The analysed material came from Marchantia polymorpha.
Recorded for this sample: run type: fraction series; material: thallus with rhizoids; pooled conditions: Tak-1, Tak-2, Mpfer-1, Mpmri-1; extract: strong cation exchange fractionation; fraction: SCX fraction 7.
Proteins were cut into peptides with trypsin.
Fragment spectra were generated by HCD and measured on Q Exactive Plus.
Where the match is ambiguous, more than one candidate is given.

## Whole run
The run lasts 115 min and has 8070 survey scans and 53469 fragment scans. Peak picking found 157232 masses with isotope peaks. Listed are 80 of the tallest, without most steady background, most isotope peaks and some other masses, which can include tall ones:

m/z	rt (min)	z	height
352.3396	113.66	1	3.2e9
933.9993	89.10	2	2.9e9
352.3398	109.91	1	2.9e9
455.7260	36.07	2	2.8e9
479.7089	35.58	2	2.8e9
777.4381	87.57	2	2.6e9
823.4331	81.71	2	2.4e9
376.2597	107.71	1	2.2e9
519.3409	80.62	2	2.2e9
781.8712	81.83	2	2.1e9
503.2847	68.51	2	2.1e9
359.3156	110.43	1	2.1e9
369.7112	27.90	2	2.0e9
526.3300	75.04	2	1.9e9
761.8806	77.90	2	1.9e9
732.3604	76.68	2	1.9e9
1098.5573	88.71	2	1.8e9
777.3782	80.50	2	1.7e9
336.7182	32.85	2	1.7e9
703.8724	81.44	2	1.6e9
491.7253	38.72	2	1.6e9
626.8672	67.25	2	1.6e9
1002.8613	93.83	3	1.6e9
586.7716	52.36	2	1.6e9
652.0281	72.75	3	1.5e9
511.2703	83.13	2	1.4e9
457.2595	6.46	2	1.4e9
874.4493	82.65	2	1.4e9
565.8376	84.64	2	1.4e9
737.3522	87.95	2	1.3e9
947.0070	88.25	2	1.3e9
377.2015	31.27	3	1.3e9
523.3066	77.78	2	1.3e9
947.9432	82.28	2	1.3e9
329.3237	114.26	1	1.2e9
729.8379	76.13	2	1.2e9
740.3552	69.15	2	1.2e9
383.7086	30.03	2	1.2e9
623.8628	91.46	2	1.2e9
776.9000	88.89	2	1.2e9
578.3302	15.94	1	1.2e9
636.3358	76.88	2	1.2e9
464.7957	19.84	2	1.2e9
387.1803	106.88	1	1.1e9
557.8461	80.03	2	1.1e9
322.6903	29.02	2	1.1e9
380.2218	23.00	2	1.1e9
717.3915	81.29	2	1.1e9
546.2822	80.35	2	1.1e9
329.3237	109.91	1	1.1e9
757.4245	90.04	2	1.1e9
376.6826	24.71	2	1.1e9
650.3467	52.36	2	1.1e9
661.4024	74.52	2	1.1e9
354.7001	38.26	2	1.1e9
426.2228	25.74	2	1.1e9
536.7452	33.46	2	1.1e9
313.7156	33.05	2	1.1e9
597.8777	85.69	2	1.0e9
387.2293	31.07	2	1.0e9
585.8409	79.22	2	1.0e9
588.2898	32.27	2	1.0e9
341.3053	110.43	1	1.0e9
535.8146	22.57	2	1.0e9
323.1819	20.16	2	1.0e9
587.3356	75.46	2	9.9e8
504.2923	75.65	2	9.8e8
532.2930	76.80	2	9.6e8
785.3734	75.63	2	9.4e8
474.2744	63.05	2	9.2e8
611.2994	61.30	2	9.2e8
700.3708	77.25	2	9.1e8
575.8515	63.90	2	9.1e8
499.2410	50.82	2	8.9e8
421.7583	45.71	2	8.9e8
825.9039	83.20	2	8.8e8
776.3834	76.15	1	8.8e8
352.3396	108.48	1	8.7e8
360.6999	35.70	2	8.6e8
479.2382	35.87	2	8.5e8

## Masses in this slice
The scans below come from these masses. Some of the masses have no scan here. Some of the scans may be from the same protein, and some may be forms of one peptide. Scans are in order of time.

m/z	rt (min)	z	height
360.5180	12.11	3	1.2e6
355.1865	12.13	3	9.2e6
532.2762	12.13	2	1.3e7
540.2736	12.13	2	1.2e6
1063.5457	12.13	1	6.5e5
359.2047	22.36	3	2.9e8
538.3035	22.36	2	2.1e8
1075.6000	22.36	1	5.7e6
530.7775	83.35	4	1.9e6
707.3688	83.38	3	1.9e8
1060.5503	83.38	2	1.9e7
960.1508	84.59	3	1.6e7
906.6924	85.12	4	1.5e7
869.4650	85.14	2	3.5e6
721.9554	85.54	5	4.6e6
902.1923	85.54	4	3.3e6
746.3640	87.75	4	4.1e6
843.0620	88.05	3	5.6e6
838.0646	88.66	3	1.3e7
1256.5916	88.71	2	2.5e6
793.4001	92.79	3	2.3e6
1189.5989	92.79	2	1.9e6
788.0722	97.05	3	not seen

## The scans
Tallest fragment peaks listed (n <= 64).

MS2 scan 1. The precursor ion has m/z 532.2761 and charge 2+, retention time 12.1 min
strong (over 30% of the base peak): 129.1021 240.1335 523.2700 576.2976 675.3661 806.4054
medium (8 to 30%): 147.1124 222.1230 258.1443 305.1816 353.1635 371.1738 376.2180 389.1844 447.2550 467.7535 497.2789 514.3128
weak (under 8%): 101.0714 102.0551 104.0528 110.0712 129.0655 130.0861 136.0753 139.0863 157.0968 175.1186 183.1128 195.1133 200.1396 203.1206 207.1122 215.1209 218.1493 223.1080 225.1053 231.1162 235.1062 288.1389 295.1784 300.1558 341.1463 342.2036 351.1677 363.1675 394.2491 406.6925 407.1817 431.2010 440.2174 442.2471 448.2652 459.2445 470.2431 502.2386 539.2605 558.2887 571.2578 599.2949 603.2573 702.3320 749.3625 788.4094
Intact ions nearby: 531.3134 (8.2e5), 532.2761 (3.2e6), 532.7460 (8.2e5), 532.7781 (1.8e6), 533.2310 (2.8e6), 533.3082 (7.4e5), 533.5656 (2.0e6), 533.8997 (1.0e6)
Interpretation: EKMVEAASAK [0.99]
Source protein: ribose-5-phosphate isomerase (AXG93_855s1030, A0A176VWL8)
Identified fragments: 102.0551: a1; 104.0528: Imm-M; 129.1021: y1-H2O; 130.0861: y1-NH3; 147.1124: y1; 200.1396: y2-H2O; 203.1206: internal-MV-CO; 218.1493: y2; 231.1162: internal-MV; 240.1335: b2-H2O; 258.1443: b2; 300.1558: internal-VEA; 305.1816: y3; 371.1738: b3-H2O; 376.2180: y4; 389.1844: b3; 447.2550: y5; 459.2445: y9-NH3++; 467.7535: y9++; 470.2431: b4-H2O; 523.2700: precursor-H2O++; 558.2887: y6-H2O; 576.2976: y6; 675.3661: y7; 806.4054: y8

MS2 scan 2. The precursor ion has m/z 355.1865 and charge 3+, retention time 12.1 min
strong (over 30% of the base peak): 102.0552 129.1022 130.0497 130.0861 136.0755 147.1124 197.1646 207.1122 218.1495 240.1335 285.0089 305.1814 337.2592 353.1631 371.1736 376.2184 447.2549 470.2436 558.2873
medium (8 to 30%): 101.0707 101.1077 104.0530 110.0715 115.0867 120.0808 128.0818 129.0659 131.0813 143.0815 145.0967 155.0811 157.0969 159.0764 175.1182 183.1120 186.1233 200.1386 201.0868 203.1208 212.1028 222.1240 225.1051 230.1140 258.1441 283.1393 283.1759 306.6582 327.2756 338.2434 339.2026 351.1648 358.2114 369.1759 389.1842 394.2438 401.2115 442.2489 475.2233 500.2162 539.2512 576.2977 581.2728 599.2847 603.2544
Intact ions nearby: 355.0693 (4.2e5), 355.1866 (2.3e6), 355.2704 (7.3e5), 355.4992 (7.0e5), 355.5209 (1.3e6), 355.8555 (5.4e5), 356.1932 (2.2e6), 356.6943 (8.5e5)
Same neutral mass as scan 1, at another charge and at about the same time. Shared peaks include that scan's b2, b3, y1, y2, y3, y4, y5 and y6.
Interpretation: EKMVEAASAK [0.99]
Source protein: ribose-5-phosphate isomerase (AXG93_855s1030, A0A176VWL8)
Identified fragments: 101.1077: Imm-K; 102.0552: a1; 104.0530: Imm-M; 115.0867: internal-AA-CO; 129.1022: y1-H2O; 130.0861: y1-NH3; 131.0813: internal-AS-CO; 143.0815: internal-AA; 147.1124: y1; 159.0764: internal-AS; 200.1386: y2-H2O; 201.0868: internal-EA; 212.1028: internal-AAS-H2O; 218.1495: y2; 230.1140: internal-AAS; 240.1335: b2-H2O; 258.1441: b2; 305.1814: y3; 358.2114: y4-H2O; 371.1736: b3-H2O; 376.2184: y4; 389.1842: b3; 447.2549: y5; 470.2436: b4-H2O; 558.2873: y6-H2O; 576.2977: y6; 599.2847: b5-H2O

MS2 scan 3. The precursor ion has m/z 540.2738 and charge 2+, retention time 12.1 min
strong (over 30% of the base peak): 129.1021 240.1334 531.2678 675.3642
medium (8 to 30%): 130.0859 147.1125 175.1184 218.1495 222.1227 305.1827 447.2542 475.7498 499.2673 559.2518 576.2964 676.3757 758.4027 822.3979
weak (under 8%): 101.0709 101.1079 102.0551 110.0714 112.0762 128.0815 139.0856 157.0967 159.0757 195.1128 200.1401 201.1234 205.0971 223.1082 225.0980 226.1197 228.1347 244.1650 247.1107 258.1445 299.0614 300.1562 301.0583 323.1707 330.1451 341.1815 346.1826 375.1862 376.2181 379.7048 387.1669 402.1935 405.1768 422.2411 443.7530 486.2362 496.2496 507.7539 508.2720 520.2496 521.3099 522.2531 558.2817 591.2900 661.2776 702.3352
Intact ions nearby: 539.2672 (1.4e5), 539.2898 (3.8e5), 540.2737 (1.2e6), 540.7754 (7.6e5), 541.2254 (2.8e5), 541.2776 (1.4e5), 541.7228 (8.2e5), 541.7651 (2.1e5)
Relative to scan 2, the neutral mass is about 16.00 Da heavier. Shared peaks include scan 2's b2, y1, y2, y3, y4, y5 and y6. Moved by the same mass: that scan's b3 to 405.1768.
Interpretation: EKM(+15.99)VEAASAK [0.99]
Source protein: ribose-5-phosphate isomerase (AXG93_855s1030, A0A176VWL8)
Identified fragments: 101.1079: Imm-K; 102.0551: a1; 129.1021: y1-H2O; 130.0859: y1-NH3; 147.1125: y1; 159.0757: internal-AS; 200.1401: y2-H2O; 201.1234: y2-NH3; 218.1495: y2; 240.1334: b2-H2O; 247.1107: internal-M(+15.99)V; 258.1445: b2; 300.1562: internal-VEA; 305.1827: y3; 341.1815: b3-CH4SO; 376.2181: y4; 387.1669: b3-H2O; 405.1768: b3; 443.7530: y9-CH4SO++; 447.2542: y5; 475.7498: y9++; 486.2362: b4-H2O; 508.2720: precursor-CH4SO++; 531.2678: precursor-H2O++; 558.2817: y6-H2O; 576.2964: y6; 675.3642: y7; 758.4027: y8-CH4SO; 822.3979: y8

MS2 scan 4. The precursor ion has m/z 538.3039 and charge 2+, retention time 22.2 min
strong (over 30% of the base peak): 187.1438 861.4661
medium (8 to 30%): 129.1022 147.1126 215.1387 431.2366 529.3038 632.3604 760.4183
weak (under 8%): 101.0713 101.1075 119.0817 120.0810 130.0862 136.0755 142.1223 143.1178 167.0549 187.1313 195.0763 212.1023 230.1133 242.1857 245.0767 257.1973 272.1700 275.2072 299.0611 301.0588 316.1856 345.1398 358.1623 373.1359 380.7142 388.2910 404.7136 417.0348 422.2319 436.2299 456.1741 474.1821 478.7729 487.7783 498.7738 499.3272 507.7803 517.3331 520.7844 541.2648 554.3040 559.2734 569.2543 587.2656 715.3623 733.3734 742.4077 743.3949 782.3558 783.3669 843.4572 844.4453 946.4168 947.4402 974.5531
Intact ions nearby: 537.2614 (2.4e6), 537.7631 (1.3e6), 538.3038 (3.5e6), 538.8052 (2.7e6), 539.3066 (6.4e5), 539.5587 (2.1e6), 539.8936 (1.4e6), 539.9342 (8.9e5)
Interpretation: TLTQDELKK [0.99]
Source protein: ribose-5-phosphate isomerase (AXG93_855s1030, A0A176VWL8)
Identified fragments: 101.0713: Imm-Q; 101.1075: Imm-K; 129.1022: y1-H2O; 130.0862: y1-NH3; 147.1126: y1; 187.1438: a2; 212.1023: internal-TQ-H2O; 215.1387: b2; 230.1133: internal-TQ; 242.1857: internal-LK; 245.0767: internal-DE; 257.1973: y2-H2O; 275.2072: y2; 316.1856: b3; 345.1398: internal-TQD; 358.1623: internal-DEL; 373.1359: internal-QDE; 380.7142: y6++; 388.2910: y3; 422.2319: y7-H2O++; 431.2366: y7++; 474.1821: internal-TQDE; 478.7729: y8-H2O++; 487.7783: y8++; 499.3272: y4-H2O; 517.3331: y4; 541.2648: b5-H2O; 559.2734: b5; 632.3604: y5; 742.4077: y6-H2O; 743.3949: y6-NH3; 760.4183: y6; 843.4572: y7-H2O; 844.4453: y7-NH3; 861.4661: y7; 974.5531: y8

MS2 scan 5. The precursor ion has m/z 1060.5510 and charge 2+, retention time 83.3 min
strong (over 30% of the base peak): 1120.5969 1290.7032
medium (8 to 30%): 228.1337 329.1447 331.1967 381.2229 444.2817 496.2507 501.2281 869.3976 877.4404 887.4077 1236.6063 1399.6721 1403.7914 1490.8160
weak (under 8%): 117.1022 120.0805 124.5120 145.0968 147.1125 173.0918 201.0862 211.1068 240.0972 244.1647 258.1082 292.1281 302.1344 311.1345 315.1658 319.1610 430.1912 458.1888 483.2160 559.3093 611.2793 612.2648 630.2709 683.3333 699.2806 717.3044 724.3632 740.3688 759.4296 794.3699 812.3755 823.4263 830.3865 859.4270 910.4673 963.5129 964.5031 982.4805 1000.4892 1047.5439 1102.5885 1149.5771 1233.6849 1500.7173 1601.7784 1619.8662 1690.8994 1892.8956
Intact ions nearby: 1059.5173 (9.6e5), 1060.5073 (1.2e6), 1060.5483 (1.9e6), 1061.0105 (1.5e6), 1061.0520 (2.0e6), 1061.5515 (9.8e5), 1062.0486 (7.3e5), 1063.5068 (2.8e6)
Interpretation: TAEQAESLGIPLSVLDDHPK [0.99]
Source protein: ribose-5-phosphate isomerase (AXG93_855s1030, A0A176VWL8)
Identified fragments: 145.0968: a2; 147.1125: y1; 173.0918: b2; 201.0862: internal-AE; 240.0972: internal-EQ-H2O; 244.1647: y2; 258.1082: internal-EQ; 302.1344: b3; 311.1345: internal-AEQ-H2O; 329.1447: internal-AEQ; 381.2229: y3; 430.1912: b4; 458.1888: internal-EQAE; 483.2160: b5-H2O; 496.2507: y4; 501.2281: b5; 611.2793: y5; 612.2648: b6-H2O; 630.2709: b6; 717.3044: b7; 724.3632: y6; 812.3755: b8-H2O; 823.4263: y7; 830.3865: b8; 869.3976: b9-H2O; 887.4077: b9; 910.4673: y8; 982.4805: b10-H2O; 1000.4892: b10; 1102.5885: y10-H2O; 1120.5969: y10; 1233.6849: y11; 1290.7032: y12; 1403.7914: y13; 1490.8160: y14; 1619.8662: y15; 1690.8994: y16
Apparently also in the isolation window: VQSGFTTYSGEGFTVDLPSK [z=2] - 228.1337: b2; 315.1658: b3; 331.1967: y3; 444.2817: y4; 559.3093: y5; 963.5129: y9; 1149.5771: y11; 1236.6063: y12; 1399.6721: y13; 1500.7173: y14; 1892.8956: y18

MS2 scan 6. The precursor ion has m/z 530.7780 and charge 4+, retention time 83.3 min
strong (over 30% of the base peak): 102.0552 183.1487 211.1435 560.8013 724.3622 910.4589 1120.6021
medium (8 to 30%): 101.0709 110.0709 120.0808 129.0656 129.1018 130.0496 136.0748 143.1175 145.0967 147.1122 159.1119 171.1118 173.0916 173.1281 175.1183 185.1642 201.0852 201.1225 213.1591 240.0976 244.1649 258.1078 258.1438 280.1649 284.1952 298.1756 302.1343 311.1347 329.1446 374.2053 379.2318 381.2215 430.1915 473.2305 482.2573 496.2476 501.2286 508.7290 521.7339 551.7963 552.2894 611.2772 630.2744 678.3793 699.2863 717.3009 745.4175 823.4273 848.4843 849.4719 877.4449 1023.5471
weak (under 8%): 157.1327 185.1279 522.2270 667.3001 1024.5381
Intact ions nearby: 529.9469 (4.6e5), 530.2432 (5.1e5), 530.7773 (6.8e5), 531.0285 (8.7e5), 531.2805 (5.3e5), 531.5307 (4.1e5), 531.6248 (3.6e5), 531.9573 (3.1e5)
Same neutral mass as scan 5, in a different charge state and at about the same time. Recurring here: that scan's y2, y3, y4, y5, y6, y7, y8 and y10.
Interpretation: TAEQAESLGIPLSVLDDHPK [0.99]
Source protein: ribose-5-phosphate isomerase (AXG93_855s1030, A0A176VWL8)
Identified fragments: 101.0709: Imm-Q; 102.0552: Imm-E; 110.0709: Imm-H; 129.1018: y1-H2O; 143.1175: internal-LG-CO; 145.0967: a2; 147.1122: y1; 171.1118: internal-LG; 173.0916: b2; 173.1281: internal-SL-CO; 183.1487: internal-IP-CO; 185.1642: internal-VL-CO; 201.0852: internal-AE; 201.1225: internal-SL; 211.1435: internal-IP; 213.1591: internal-VL; 240.0976: internal-EQ-H2O; 244.1649: y2; 258.1078: internal-EQ; 258.1438: internal-SLG; 280.1649: internal-PLS-H2O; 284.1952: internal-LGI; 298.1756: internal-PLS; 302.1343: b3; 311.1347: internal-AEQ-H2O; 329.1446: internal-AEQ; 374.2053: y10+++; 381.2215: y3; 430.1915: b4; 473.2305: a5; 496.2476: y4; 501.2286: b5; 551.7963: y10-H2O++; 552.2894: y10-NH3++; 560.8013: y10++; 611.2772: y5; 630.2744: b6; 699.2863: b7-H2O; 717.3009: b7; 724.3622: y6; 823.4273: y7; 910.4589: y8; 1023.5471: y9; 1120.6021: y10

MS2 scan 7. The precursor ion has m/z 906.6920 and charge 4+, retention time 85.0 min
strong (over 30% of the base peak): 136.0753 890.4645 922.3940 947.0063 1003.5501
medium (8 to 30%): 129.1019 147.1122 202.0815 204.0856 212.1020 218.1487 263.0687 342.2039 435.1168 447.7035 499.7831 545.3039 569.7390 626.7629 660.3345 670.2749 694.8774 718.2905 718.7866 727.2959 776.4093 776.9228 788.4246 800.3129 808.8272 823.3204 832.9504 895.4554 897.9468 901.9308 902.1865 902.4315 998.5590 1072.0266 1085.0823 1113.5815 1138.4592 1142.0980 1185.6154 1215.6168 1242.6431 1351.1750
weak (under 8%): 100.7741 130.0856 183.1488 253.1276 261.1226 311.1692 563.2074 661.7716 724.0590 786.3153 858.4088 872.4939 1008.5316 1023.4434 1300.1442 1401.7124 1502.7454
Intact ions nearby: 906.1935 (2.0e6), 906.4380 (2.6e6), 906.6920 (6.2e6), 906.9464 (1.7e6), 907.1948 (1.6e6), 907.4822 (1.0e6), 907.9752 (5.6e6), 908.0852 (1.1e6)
Interpretation: M(+15.99)DGDKPYVTDNSNYIIDLYFKDPIKDANAAAK at M+2 [0.99]
Source protein: ribose-5-phosphate isomerase (AXG93_855s1030, A0A176VWL8)
Identified fragments: 129.1019: y1-H2O; 130.0856: y1-NH3; 136.0753: Imm-Y; 147.1122: y1; 202.0815: internal-NS; 218.1487: y2; 261.1226: internal-PY; 263.0687: b2; 342.2039: internal-IID; 435.1168: b4; 499.7831: y10++; 545.3039: y6; 563.2074: b5; 569.7390: b10++; 626.7629: b11++; 660.3345: y7; 670.2749: b12++; 694.8774: y13++; 718.2905: b13-H2O++; 718.7866: b13-NH3++; 727.2959: b13++; 776.4093: y14++; 788.4246: y8; 800.3129: b14-NH3++; 808.8272: b14++; 823.3204: b7; 832.9504: y15++; 890.4645: y16++; 901.9308: precursor-NH3++++; 902.1865: precursor-NH3++++ M+1; 902.4315: precursor-NH3++++ M+2; 922.3940: b8; 947.0063: y17++; 998.5590: y10; 1003.5501: y18++; 1023.4434: b9; 1085.0823: y19++; 1113.5815: y11; 1138.4592: b10; 1142.0980: y20++; 1185.6154: y21++; 1242.6431: y22++; 1300.1442: y23++

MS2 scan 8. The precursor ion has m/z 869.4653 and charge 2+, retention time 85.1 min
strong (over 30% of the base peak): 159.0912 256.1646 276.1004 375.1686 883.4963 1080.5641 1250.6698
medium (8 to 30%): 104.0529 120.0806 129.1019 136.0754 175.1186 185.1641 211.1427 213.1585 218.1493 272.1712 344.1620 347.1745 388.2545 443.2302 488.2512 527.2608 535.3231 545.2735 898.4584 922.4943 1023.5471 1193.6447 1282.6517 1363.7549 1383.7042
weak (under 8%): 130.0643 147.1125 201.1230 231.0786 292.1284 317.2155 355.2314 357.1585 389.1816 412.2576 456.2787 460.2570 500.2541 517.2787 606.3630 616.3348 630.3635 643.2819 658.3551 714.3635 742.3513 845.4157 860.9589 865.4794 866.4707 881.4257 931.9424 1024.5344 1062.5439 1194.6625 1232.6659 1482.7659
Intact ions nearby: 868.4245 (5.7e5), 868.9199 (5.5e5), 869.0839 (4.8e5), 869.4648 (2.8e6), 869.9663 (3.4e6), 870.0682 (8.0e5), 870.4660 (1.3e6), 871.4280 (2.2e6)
Interpretation: SGMVLGLGTGSTAAFAVAK [0.99]
Source protein: ribose-5-phosphate isomerase (AXG93_855s1030, A0A176VWL8)
Identified fragments: 104.0529: Imm-M; 120.0806: Imm-F; 129.1019: y1-H2O; 147.1125: y1; 185.1641: internal-VL-CO; 201.1230: y2-NH3; 213.1585: internal-VL; 218.1493: y2; 276.1004: b3; 317.2155: y3; 347.1745: a4; 357.1585: b4-H2O; 375.1686: b4; 388.2545: y4; 460.2570: a5; 488.2512: b5; 517.2787: a6; 527.2608: b6-H2O; 535.3231: y5; 545.2735: b6; 606.3630: y6; 630.3635: a7; 658.3551: b7; 865.4794: y9; 922.4943: y10; 1023.5471: y11; 1080.5641: y12; 1193.6447: y13; 1232.6659: y14-H2O; 1250.6698: y14; 1363.7549: y15

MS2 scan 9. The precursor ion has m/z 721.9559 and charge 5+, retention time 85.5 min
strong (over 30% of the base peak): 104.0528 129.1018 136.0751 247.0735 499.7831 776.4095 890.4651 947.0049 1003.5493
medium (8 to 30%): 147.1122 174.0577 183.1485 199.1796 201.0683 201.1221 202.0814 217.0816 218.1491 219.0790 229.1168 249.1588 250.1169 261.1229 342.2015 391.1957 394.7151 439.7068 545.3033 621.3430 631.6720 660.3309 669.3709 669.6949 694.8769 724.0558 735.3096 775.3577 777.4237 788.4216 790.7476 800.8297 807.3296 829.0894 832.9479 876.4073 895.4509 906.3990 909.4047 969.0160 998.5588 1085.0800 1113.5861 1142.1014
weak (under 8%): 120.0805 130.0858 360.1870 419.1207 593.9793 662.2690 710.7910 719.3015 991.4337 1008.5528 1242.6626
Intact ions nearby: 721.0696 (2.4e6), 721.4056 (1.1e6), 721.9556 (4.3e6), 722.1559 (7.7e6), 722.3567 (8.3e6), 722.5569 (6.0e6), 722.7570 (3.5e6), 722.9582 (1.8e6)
Interpretation: MDGDKPYVTDNSNYIIDLYFKDPIKDANAAAK [0.99]
Source protein: ribose-5-phosphate isomerase (AXG93_855s1030, A0A176VWL8)
Identified fragments: 104.0528: Imm-M; 120.0805: Imm-F; 129.1018: y1-H2O; 130.0858: y1-NH3; 136.0751: Imm-Y; 147.1122: y1; 201.1221: y2-NH3; 202.0814: internal-NS; 217.0816: internal-TD; 218.1491: y2; 219.0790: a2; 229.1168: internal-ID; 247.0735: b2; 261.1229: internal-PY; 342.2015: internal-IID; 391.1957: internal-NYI; 394.7151: y8++; 419.1207: b4; 499.7831: y10++; 545.3033: y6; 593.9793: y16+++; 621.3430: y12++; 631.6720: y17+++; 660.3309: y7; 669.3709: y18+++; 694.8769: y13++; 710.7910: b13-NH3++; 719.3015: b13++; 776.4095: y14++; 788.4216: y8; 790.7476: y21+++; 800.8297: b14++; 807.3296: b7; 832.9479: y15++; 890.4651: y16++; 906.3990: b8; 947.0049: y17++; 998.5588: y10; 1003.5493: y18++; 1085.0800: y19++; 1113.5861: y11; 1142.1014: y20++

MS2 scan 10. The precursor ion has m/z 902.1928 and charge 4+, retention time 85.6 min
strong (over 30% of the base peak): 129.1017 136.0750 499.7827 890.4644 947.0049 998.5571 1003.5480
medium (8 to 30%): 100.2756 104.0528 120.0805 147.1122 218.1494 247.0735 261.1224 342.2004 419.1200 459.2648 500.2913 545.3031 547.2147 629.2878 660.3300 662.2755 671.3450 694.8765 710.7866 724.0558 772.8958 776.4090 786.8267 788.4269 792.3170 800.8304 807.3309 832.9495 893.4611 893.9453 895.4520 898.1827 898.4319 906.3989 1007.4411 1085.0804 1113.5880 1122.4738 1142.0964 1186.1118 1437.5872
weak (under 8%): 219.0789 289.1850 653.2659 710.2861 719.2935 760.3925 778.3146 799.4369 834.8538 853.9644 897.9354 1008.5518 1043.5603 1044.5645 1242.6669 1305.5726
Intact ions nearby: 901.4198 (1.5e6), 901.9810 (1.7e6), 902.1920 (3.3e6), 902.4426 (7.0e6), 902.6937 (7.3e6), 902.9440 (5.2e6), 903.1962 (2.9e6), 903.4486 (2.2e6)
Same neutral mass as scan 9, in a different charge state and at about the same time. Recurring here: scan 9's y13++, y14++, y15++, y16++, y17++, y18++, y19++ and y20++.
Interpretation: MDGDKPYVTDNSNYIIDLYFKDPIKDANAAAK [0.99]
Source protein: ribose-5-phosphate isomerase (AXG93_855s1030, A0A176VWL8)
Identified fragments: 104.0528: Imm-M; 120.0805: Imm-F; 129.1017: y1-H2O; 136.0750: Imm-Y; 147.1122: y1; 218.1494: y2; 219.0789: a2; 247.0735: b2; 261.1224: internal-PY; 289.1850: y3; 342.2004: internal-IID; 419.1200: b4; 499.7827: y10++; 545.3031: y6; 547.2147: b5; 653.2659: b12-H2O++; 660.3300: y7; 662.2755: b12++; 694.8765: y13++; 710.2861: b13-H2O++; 710.7866: b13-NH3++; 719.2935: b13++; 776.4090: y14++; 788.4269: y8; 792.3170: b14-NH3++; 800.8304: b14++; 807.3309: b7; 832.9495: y15++; 890.4644: y16++; 897.9354: precursor-NH3++++; 898.1827: precursor-NH3++++ M+1; 898.4319: precursor-NH3++++ M+2; 906.3989: b8; 947.0049: y17++; 998.5571: y10; 1003.5480: y18++; 1007.4411: b9; 1085.0804: y19++; 1113.5880: y11; 1122.4738: b10; 1142.0964: y20++; 1437.5872: b13

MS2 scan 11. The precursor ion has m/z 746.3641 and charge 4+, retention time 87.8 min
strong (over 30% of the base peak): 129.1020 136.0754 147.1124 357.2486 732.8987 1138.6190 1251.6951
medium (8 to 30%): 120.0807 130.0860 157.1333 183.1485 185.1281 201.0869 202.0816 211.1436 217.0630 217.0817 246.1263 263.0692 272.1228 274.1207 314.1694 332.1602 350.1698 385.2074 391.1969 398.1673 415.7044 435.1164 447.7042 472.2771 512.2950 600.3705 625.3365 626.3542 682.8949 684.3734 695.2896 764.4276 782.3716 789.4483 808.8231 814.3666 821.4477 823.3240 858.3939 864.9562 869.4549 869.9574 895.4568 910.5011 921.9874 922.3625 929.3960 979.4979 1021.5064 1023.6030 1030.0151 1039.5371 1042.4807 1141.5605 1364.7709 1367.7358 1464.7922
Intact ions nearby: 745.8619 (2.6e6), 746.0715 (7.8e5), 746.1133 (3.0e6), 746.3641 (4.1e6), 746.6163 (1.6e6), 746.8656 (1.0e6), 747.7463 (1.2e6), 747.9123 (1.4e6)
Interpretation: M(+15.99)DGDKPYVTDNSNYIIDLYFKDPIK at M+2 [0.99]
Source protein: ribose-5-phosphate isomerase (AXG93_855s1030, A0A176VWL8)
Identified fragments: 120.0807: Imm-F; 129.1020: y1-H2O; 130.0860: y1-NH3; 136.0754: Imm-Y; 147.1124: y1; 183.1485: internal-PI-CO; 202.0816: internal-NS; 211.1436: internal-PI; 217.0817: internal-TD; 263.0692: b2; 357.2486: y3; 391.1969: internal-NYI; 435.1164: b4; 472.2771: y4; 512.2950: y8++; 600.3705: y5; 626.3542: y10++; 682.8949: y11++; 764.4276: y12++; 808.8231: b14++; 821.4477: y13++; 823.3240: b7; 858.3939: b8-CH4SO; 864.9562: y14++; 910.5011: y7; 921.9874: y15++; 979.4979: y16++; 1021.5064: y17-NH3++; 1023.6030: y8; 1030.0151: y17++; 1138.6190: y9; 1251.6951: y10; 1364.7709: y11

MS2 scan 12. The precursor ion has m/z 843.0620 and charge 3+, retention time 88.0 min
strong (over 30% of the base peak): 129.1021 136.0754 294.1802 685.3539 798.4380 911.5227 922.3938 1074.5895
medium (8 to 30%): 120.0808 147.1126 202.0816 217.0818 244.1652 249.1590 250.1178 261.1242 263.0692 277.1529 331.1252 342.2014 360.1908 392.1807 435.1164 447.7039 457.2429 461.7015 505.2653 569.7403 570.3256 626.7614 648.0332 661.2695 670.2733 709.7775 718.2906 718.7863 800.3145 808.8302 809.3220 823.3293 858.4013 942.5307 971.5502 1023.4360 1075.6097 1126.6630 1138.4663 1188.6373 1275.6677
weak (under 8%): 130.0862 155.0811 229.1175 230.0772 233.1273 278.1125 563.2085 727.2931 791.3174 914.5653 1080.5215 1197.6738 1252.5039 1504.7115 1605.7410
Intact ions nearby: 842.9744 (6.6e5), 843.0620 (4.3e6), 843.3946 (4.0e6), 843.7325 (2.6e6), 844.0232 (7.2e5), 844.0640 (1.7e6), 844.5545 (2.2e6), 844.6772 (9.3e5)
Interpretation: M(+15.99)DGDKPYVTDNSNYIIDLYFK [0.99]
Source protein: ribose-5-phosphate isomerase (AXG93_855s1030, A0A176VWL8)
Identified fragments: 120.0808: Imm-F; 129.1021: y1-H2O; 130.0862: y1-NH3; 136.0754: Imm-Y; 147.1126: y1; 202.0816: internal-NS; 217.0818: internal-TD; 229.1175: internal-ID; 230.0772: internal-DN; 233.1273: internal-PY-CO; 250.1178: internal-NY-CO; 261.1242: internal-PY; 263.0692: b2; 277.1529: y2-NH3; 278.1125: internal-NY; 294.1802: y2; 331.1252: internal-TDN; 342.2014: internal-IID; 360.1908: internal-PYV; 392.1807: internal-DLY; 435.1164: b4; 457.2429: y3; 461.7015: b8++; 505.2653: internal-YIID; 563.2085: b5; 569.7403: b10++; 570.3256: y4; 626.7614: b11++; 661.2695: b12-H2O++; 670.2733: b12++; 685.3539: y5; 718.2906: b13-H2O++; 718.7863: b13-NH3++; 727.2931: b13++; 798.4380: y6; 800.3145: b14-NH3++; 808.8302: b14++; 823.3293: b7; 858.4013: b8-CH4SO; 911.5227: y7; 922.3938: b8; 1023.4360: b9; 1074.5895: y8; 1138.4663: b10; 1188.6373: y9; 1252.5039: b11; 1275.6677: y10; 1504.7115: y12

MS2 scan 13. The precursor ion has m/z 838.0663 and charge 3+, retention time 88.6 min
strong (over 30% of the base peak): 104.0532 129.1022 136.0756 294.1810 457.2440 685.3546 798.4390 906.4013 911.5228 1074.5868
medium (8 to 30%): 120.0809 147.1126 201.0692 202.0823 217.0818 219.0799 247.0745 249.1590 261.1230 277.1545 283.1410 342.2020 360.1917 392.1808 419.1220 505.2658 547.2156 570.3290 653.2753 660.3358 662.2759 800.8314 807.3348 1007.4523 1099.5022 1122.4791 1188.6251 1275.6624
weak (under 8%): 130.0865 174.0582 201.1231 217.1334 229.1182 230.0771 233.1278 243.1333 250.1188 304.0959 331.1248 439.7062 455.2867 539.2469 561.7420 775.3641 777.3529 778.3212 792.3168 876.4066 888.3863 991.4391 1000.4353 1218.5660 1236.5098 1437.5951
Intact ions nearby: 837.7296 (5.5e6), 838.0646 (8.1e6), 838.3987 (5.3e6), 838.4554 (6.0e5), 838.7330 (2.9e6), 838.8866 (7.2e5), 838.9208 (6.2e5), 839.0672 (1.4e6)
Interpretation: MDGDKPYVTDNSNYIIDLYFK at M+1 [0.99]
Source protein: ribose-5-phosphate isomerase (AXG93_855s1030, A0A176VWL8)
Identified fragments: 104.0532: Imm-M; 120.0809: Imm-F; 129.1022: y1-H2O; 130.0865: y1-NH3; 136.0756: Imm-Y; 147.1126: y1; 201.1231: internal-VT; 202.0823: internal-NS; 217.0818: internal-TD; 219.0799: a2; 229.1182: internal-ID; 230.0771: internal-DN; 233.1278: internal-PY-CO; 247.0745: b2; 261.1230: internal-PY; 277.1545: y2-NH3; 294.1810: y2; 304.0959: b3; 331.1248: internal-TDN; 342.2020: internal-IID; 360.1917: internal-PYV; 392.1808: internal-DLY; 419.1220: b4; 455.2867: internal-IIDL; 457.2440: y3; 505.2658: internal-YIID; 539.2469: internal-DLYF; 547.2156: b5; 561.7420: b10++; 570.3290: y4; 653.2753: b12-H2O++; 662.2759: b12++; 685.3546: y5; 792.3168: b14-NH3++; 798.4390: y6; 800.8314: b14++; 807.3348: b7; 888.3863: b8-H2O; 906.4013: b8; 911.5228: y7; 1007.4523: b9; 1074.5868: y8; 1122.4791: b10; 1188.6251: y9; 1236.5098: b11; 1275.6624: y10; 1437.5951: b13

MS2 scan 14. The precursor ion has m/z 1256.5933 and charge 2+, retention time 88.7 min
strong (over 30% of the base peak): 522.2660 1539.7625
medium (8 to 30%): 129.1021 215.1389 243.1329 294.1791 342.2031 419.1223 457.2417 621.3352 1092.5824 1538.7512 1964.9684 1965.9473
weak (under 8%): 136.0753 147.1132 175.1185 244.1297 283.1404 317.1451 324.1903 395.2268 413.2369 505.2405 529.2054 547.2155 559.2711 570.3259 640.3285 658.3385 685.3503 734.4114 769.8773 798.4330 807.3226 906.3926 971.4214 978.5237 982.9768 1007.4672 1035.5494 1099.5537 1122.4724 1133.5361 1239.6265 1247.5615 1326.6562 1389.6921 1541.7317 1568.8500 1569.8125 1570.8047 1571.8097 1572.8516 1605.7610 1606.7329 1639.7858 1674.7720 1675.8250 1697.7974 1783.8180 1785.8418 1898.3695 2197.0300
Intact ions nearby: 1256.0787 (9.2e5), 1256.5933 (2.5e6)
Interpretation: MDGDKPYVTDNSNYIIDLYFK at M+1 [0.99]
Source protein: ribose-5-phosphate isomerase (AXG93_855s1030, A0A176VWL8)
Identified fragments: 129.1021: y1-H2O; 136.0753: Imm-Y; 147.1132: y1; 294.1791: y2; 419.1223: b4; 457.2417: y3; 529.2054: b5-H2O; 547.2155: b5; 570.3259: y4; 685.3503: y5; 798.4330: y6; 807.3226: b7; 906.3926: b8; 971.4214: b17++; 982.9768: y16++; 1122.4724: b10; 1247.5615: precursor-NH3++; 1389.6921: y11; 1605.7610: y13; 1964.9684: y16

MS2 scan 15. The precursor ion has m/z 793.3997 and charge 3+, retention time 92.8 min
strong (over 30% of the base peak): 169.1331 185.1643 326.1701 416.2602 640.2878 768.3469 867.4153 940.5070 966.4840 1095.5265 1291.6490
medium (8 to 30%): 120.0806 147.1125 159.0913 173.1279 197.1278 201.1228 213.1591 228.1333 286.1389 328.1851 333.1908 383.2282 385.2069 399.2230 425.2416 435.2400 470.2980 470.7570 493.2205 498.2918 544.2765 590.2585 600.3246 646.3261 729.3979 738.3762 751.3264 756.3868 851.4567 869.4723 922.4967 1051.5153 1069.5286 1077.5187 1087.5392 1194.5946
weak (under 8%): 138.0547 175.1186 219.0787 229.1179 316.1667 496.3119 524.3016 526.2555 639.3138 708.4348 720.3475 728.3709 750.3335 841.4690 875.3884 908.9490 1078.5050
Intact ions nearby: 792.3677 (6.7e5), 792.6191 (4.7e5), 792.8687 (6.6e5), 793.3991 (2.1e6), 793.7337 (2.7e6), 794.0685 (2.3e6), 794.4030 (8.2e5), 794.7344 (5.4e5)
Interpretation: LVDGLGGSGLAM(+15.99)PVEVVQFC(+57.02)WK [0.99]
Source protein: ribose-5-phosphate isomerase (AXG93_855s1030, A0A176VWL8)
Identified fragments: 120.0806: Imm-F; 147.1125: y1; 159.0913: Imm-W; 169.1331: internal-PV-CO; 185.1643: a2; 197.1278: internal-PV; 201.1228: internal-VE-CO; 213.1591: b2; 219.0787: internal-AM(+15.99); 228.1333: internal-VQ; 229.1179: internal-VE; 286.1389: internal-DGL; 316.1667: y2-NH3; 326.1701: internal-PVE; 328.1851: b3; 333.1908: y2; 385.2069: b4; 425.2416: internal-PVEV; 470.2980: a5; 493.2205: y3; 498.2918: b5; 640.2878: y4; 646.3261: y10++; 738.3762: b9-H2O; 751.3264: y5-NH3; 756.3868: b9; 768.3469: y5; 851.4567: b10-H2O; 867.4153: y6; 869.4723: b10; 922.4967: b11-H2O; 940.5070: b11; 966.4840: y7; 1069.5286: b12-H2O; 1077.5187: y8-H2O; 1078.5050: y8-NH3; 1087.5392: b12; 1095.5265: y8; 1194.5946: y9; 1291.6490: y10

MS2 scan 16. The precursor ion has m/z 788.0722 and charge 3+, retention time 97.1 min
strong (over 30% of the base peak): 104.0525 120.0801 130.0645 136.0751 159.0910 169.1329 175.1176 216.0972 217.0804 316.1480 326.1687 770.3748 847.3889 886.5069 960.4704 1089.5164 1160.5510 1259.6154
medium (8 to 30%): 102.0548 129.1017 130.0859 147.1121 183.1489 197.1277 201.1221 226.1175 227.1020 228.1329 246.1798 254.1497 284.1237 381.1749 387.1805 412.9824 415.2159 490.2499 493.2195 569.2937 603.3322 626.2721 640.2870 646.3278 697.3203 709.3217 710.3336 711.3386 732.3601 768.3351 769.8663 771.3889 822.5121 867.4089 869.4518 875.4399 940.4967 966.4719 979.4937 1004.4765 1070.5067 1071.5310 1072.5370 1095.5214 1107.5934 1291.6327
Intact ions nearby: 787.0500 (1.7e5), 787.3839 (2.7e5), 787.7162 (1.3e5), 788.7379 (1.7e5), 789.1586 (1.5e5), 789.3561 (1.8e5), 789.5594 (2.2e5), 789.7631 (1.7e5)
Compared with scan 15, this peptide measures about 15.98 Da lighter. Recurring here: that scan's y3, y4, y5, y6, y7, y8, y10 and y10++.
Interpretation: LVDGLGGSGLAMPVEVVQFC(+57.02)WK [0.90]
Source protein: ribose-5-phosphate isomerase (AXG93_855s1030, A0A176VWL8)
Identified fragments: 102.0548: Imm-E; 104.0525: Imm-M; 120.0801: Imm-F; 129.1017: y1-H2O; 130.0859: y1-NH3; 147.1121: y1; 159.0910: Imm-W; 228.1329: internal-GLG; 326.1687: internal-PVE; 493.2195: y3; 640.2870: y4; 646.3278: y10++; 768.3351: y5; 867.4089: y6; 869.4518: b10; 940.4967: b11; 966.4719: y7; 1071.5310: b12; 1072.5370: b12 M+1; 1095.5214: y8; 1291.6327: y10

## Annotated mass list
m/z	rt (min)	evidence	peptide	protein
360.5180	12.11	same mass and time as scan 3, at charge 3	EKM(+15.99)VEAASAK	ribose-5-phosphate isomerase (A0A176VWL8)
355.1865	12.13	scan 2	EKMVEAASAK	ribose-5-phosphate isomerase (A0A176VWL8)
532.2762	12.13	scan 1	EKMVEAASAK	ribose-5-phosphate isomerase (A0A176VWL8)
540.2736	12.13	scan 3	EKM(+15.99)VEAASAK	ribose-5-phosphate isomerase (A0A176VWL8)
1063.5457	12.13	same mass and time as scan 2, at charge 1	EKMVEAASAK	ribose-5-phosphate isomerase (A0A176VWL8)
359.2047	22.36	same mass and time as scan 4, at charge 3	TLTQDELKK	ribose-5-phosphate isomerase (A0A176VWL8)
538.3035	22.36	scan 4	TLTQDELKK	ribose-5-phosphate isomerase (A0A176VWL8)
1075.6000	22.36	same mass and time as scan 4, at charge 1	TLTQDELKK	ribose-5-phosphate isomerase (A0A176VWL8)
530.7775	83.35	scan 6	TAEQAESLGIPLSVLDDHPK	ribose-5-phosphate isomerase (A0A176VWL8)
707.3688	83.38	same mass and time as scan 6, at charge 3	TAEQAESLGIPLSVLDDHPK	ribose-5-phosphate isomerase (A0A176VWL8)
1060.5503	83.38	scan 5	TAEQAESLGIPLSVLDDHPK	ribose-5-phosphate isomerase (A0A176VWL8)
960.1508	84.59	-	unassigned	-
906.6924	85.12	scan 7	M(+15.99)DGDKPYVTDNSNYIIDLYFKDPIKDANAAAK at M+2	ribose-5-phosphate isomerase (A0A176VWL8)
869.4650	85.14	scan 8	SGMVLGLGTGSTAAFAVAK	ribose-5-phosphate isomerase (A0A176VWL8)
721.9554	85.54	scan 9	MDGDKPYVTDNSNYIIDLYFKDPIKDANAAAK	ribose-5-phosphate isomerase (A0A176VWL8)
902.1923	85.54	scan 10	MDGDKPYVTDNSNYIIDLYFKDPIKDANAAAK	ribose-5-phosphate isomerase (A0A176VWL8)
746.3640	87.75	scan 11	M(+15.99)DGDKPYVTDNSNYIIDLYFKDPIK at M+2	ribose-5-phosphate isomerase (A0A176VWL8)
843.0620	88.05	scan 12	M(+15.99)DGDKPYVTDNSNYIIDLYFK	ribose-5-phosphate isomerase (A0A176VWL8)
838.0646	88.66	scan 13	MDGDKPYVTDNSNYIIDLYFK at M+1	ribose-5-phosphate isomerase (A0A176VWL8)
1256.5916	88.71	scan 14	MDGDKPYVTDNSNYIIDLYFK at M+1	ribose-5-phosphate isomerase (A0A176VWL8)
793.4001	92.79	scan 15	LVDGLGGSGLAM(+15.99)PVEVVQFC(+57.02)WK	ribose-5-phosphate isomerase (A0A176VWL8)
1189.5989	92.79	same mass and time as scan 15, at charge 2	LVDGLGGSGLAM(+15.99)PVEVVQFC(+57.02)WK	ribose-5-phosphate isomerase (A0A176VWL8)
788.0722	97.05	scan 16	LVDGLGGSGLAMPVEVVQFC(+57.02)WK	ribose-5-phosphate isomerase (A0A176VWL8)

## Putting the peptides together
- Scans 1, 2, 3, 4, 5, 6, 7, 8, 9, 10, 11, 12, 13, 14, 15 and 16: 8 peptides of ribose-5-phosphate isomerase (AXG93_855s1030, A0A176VWL8). These scans cover residues 71-79, 91-109, 131-150, 178-187, 197-218 and 239-270 of its 307 residues.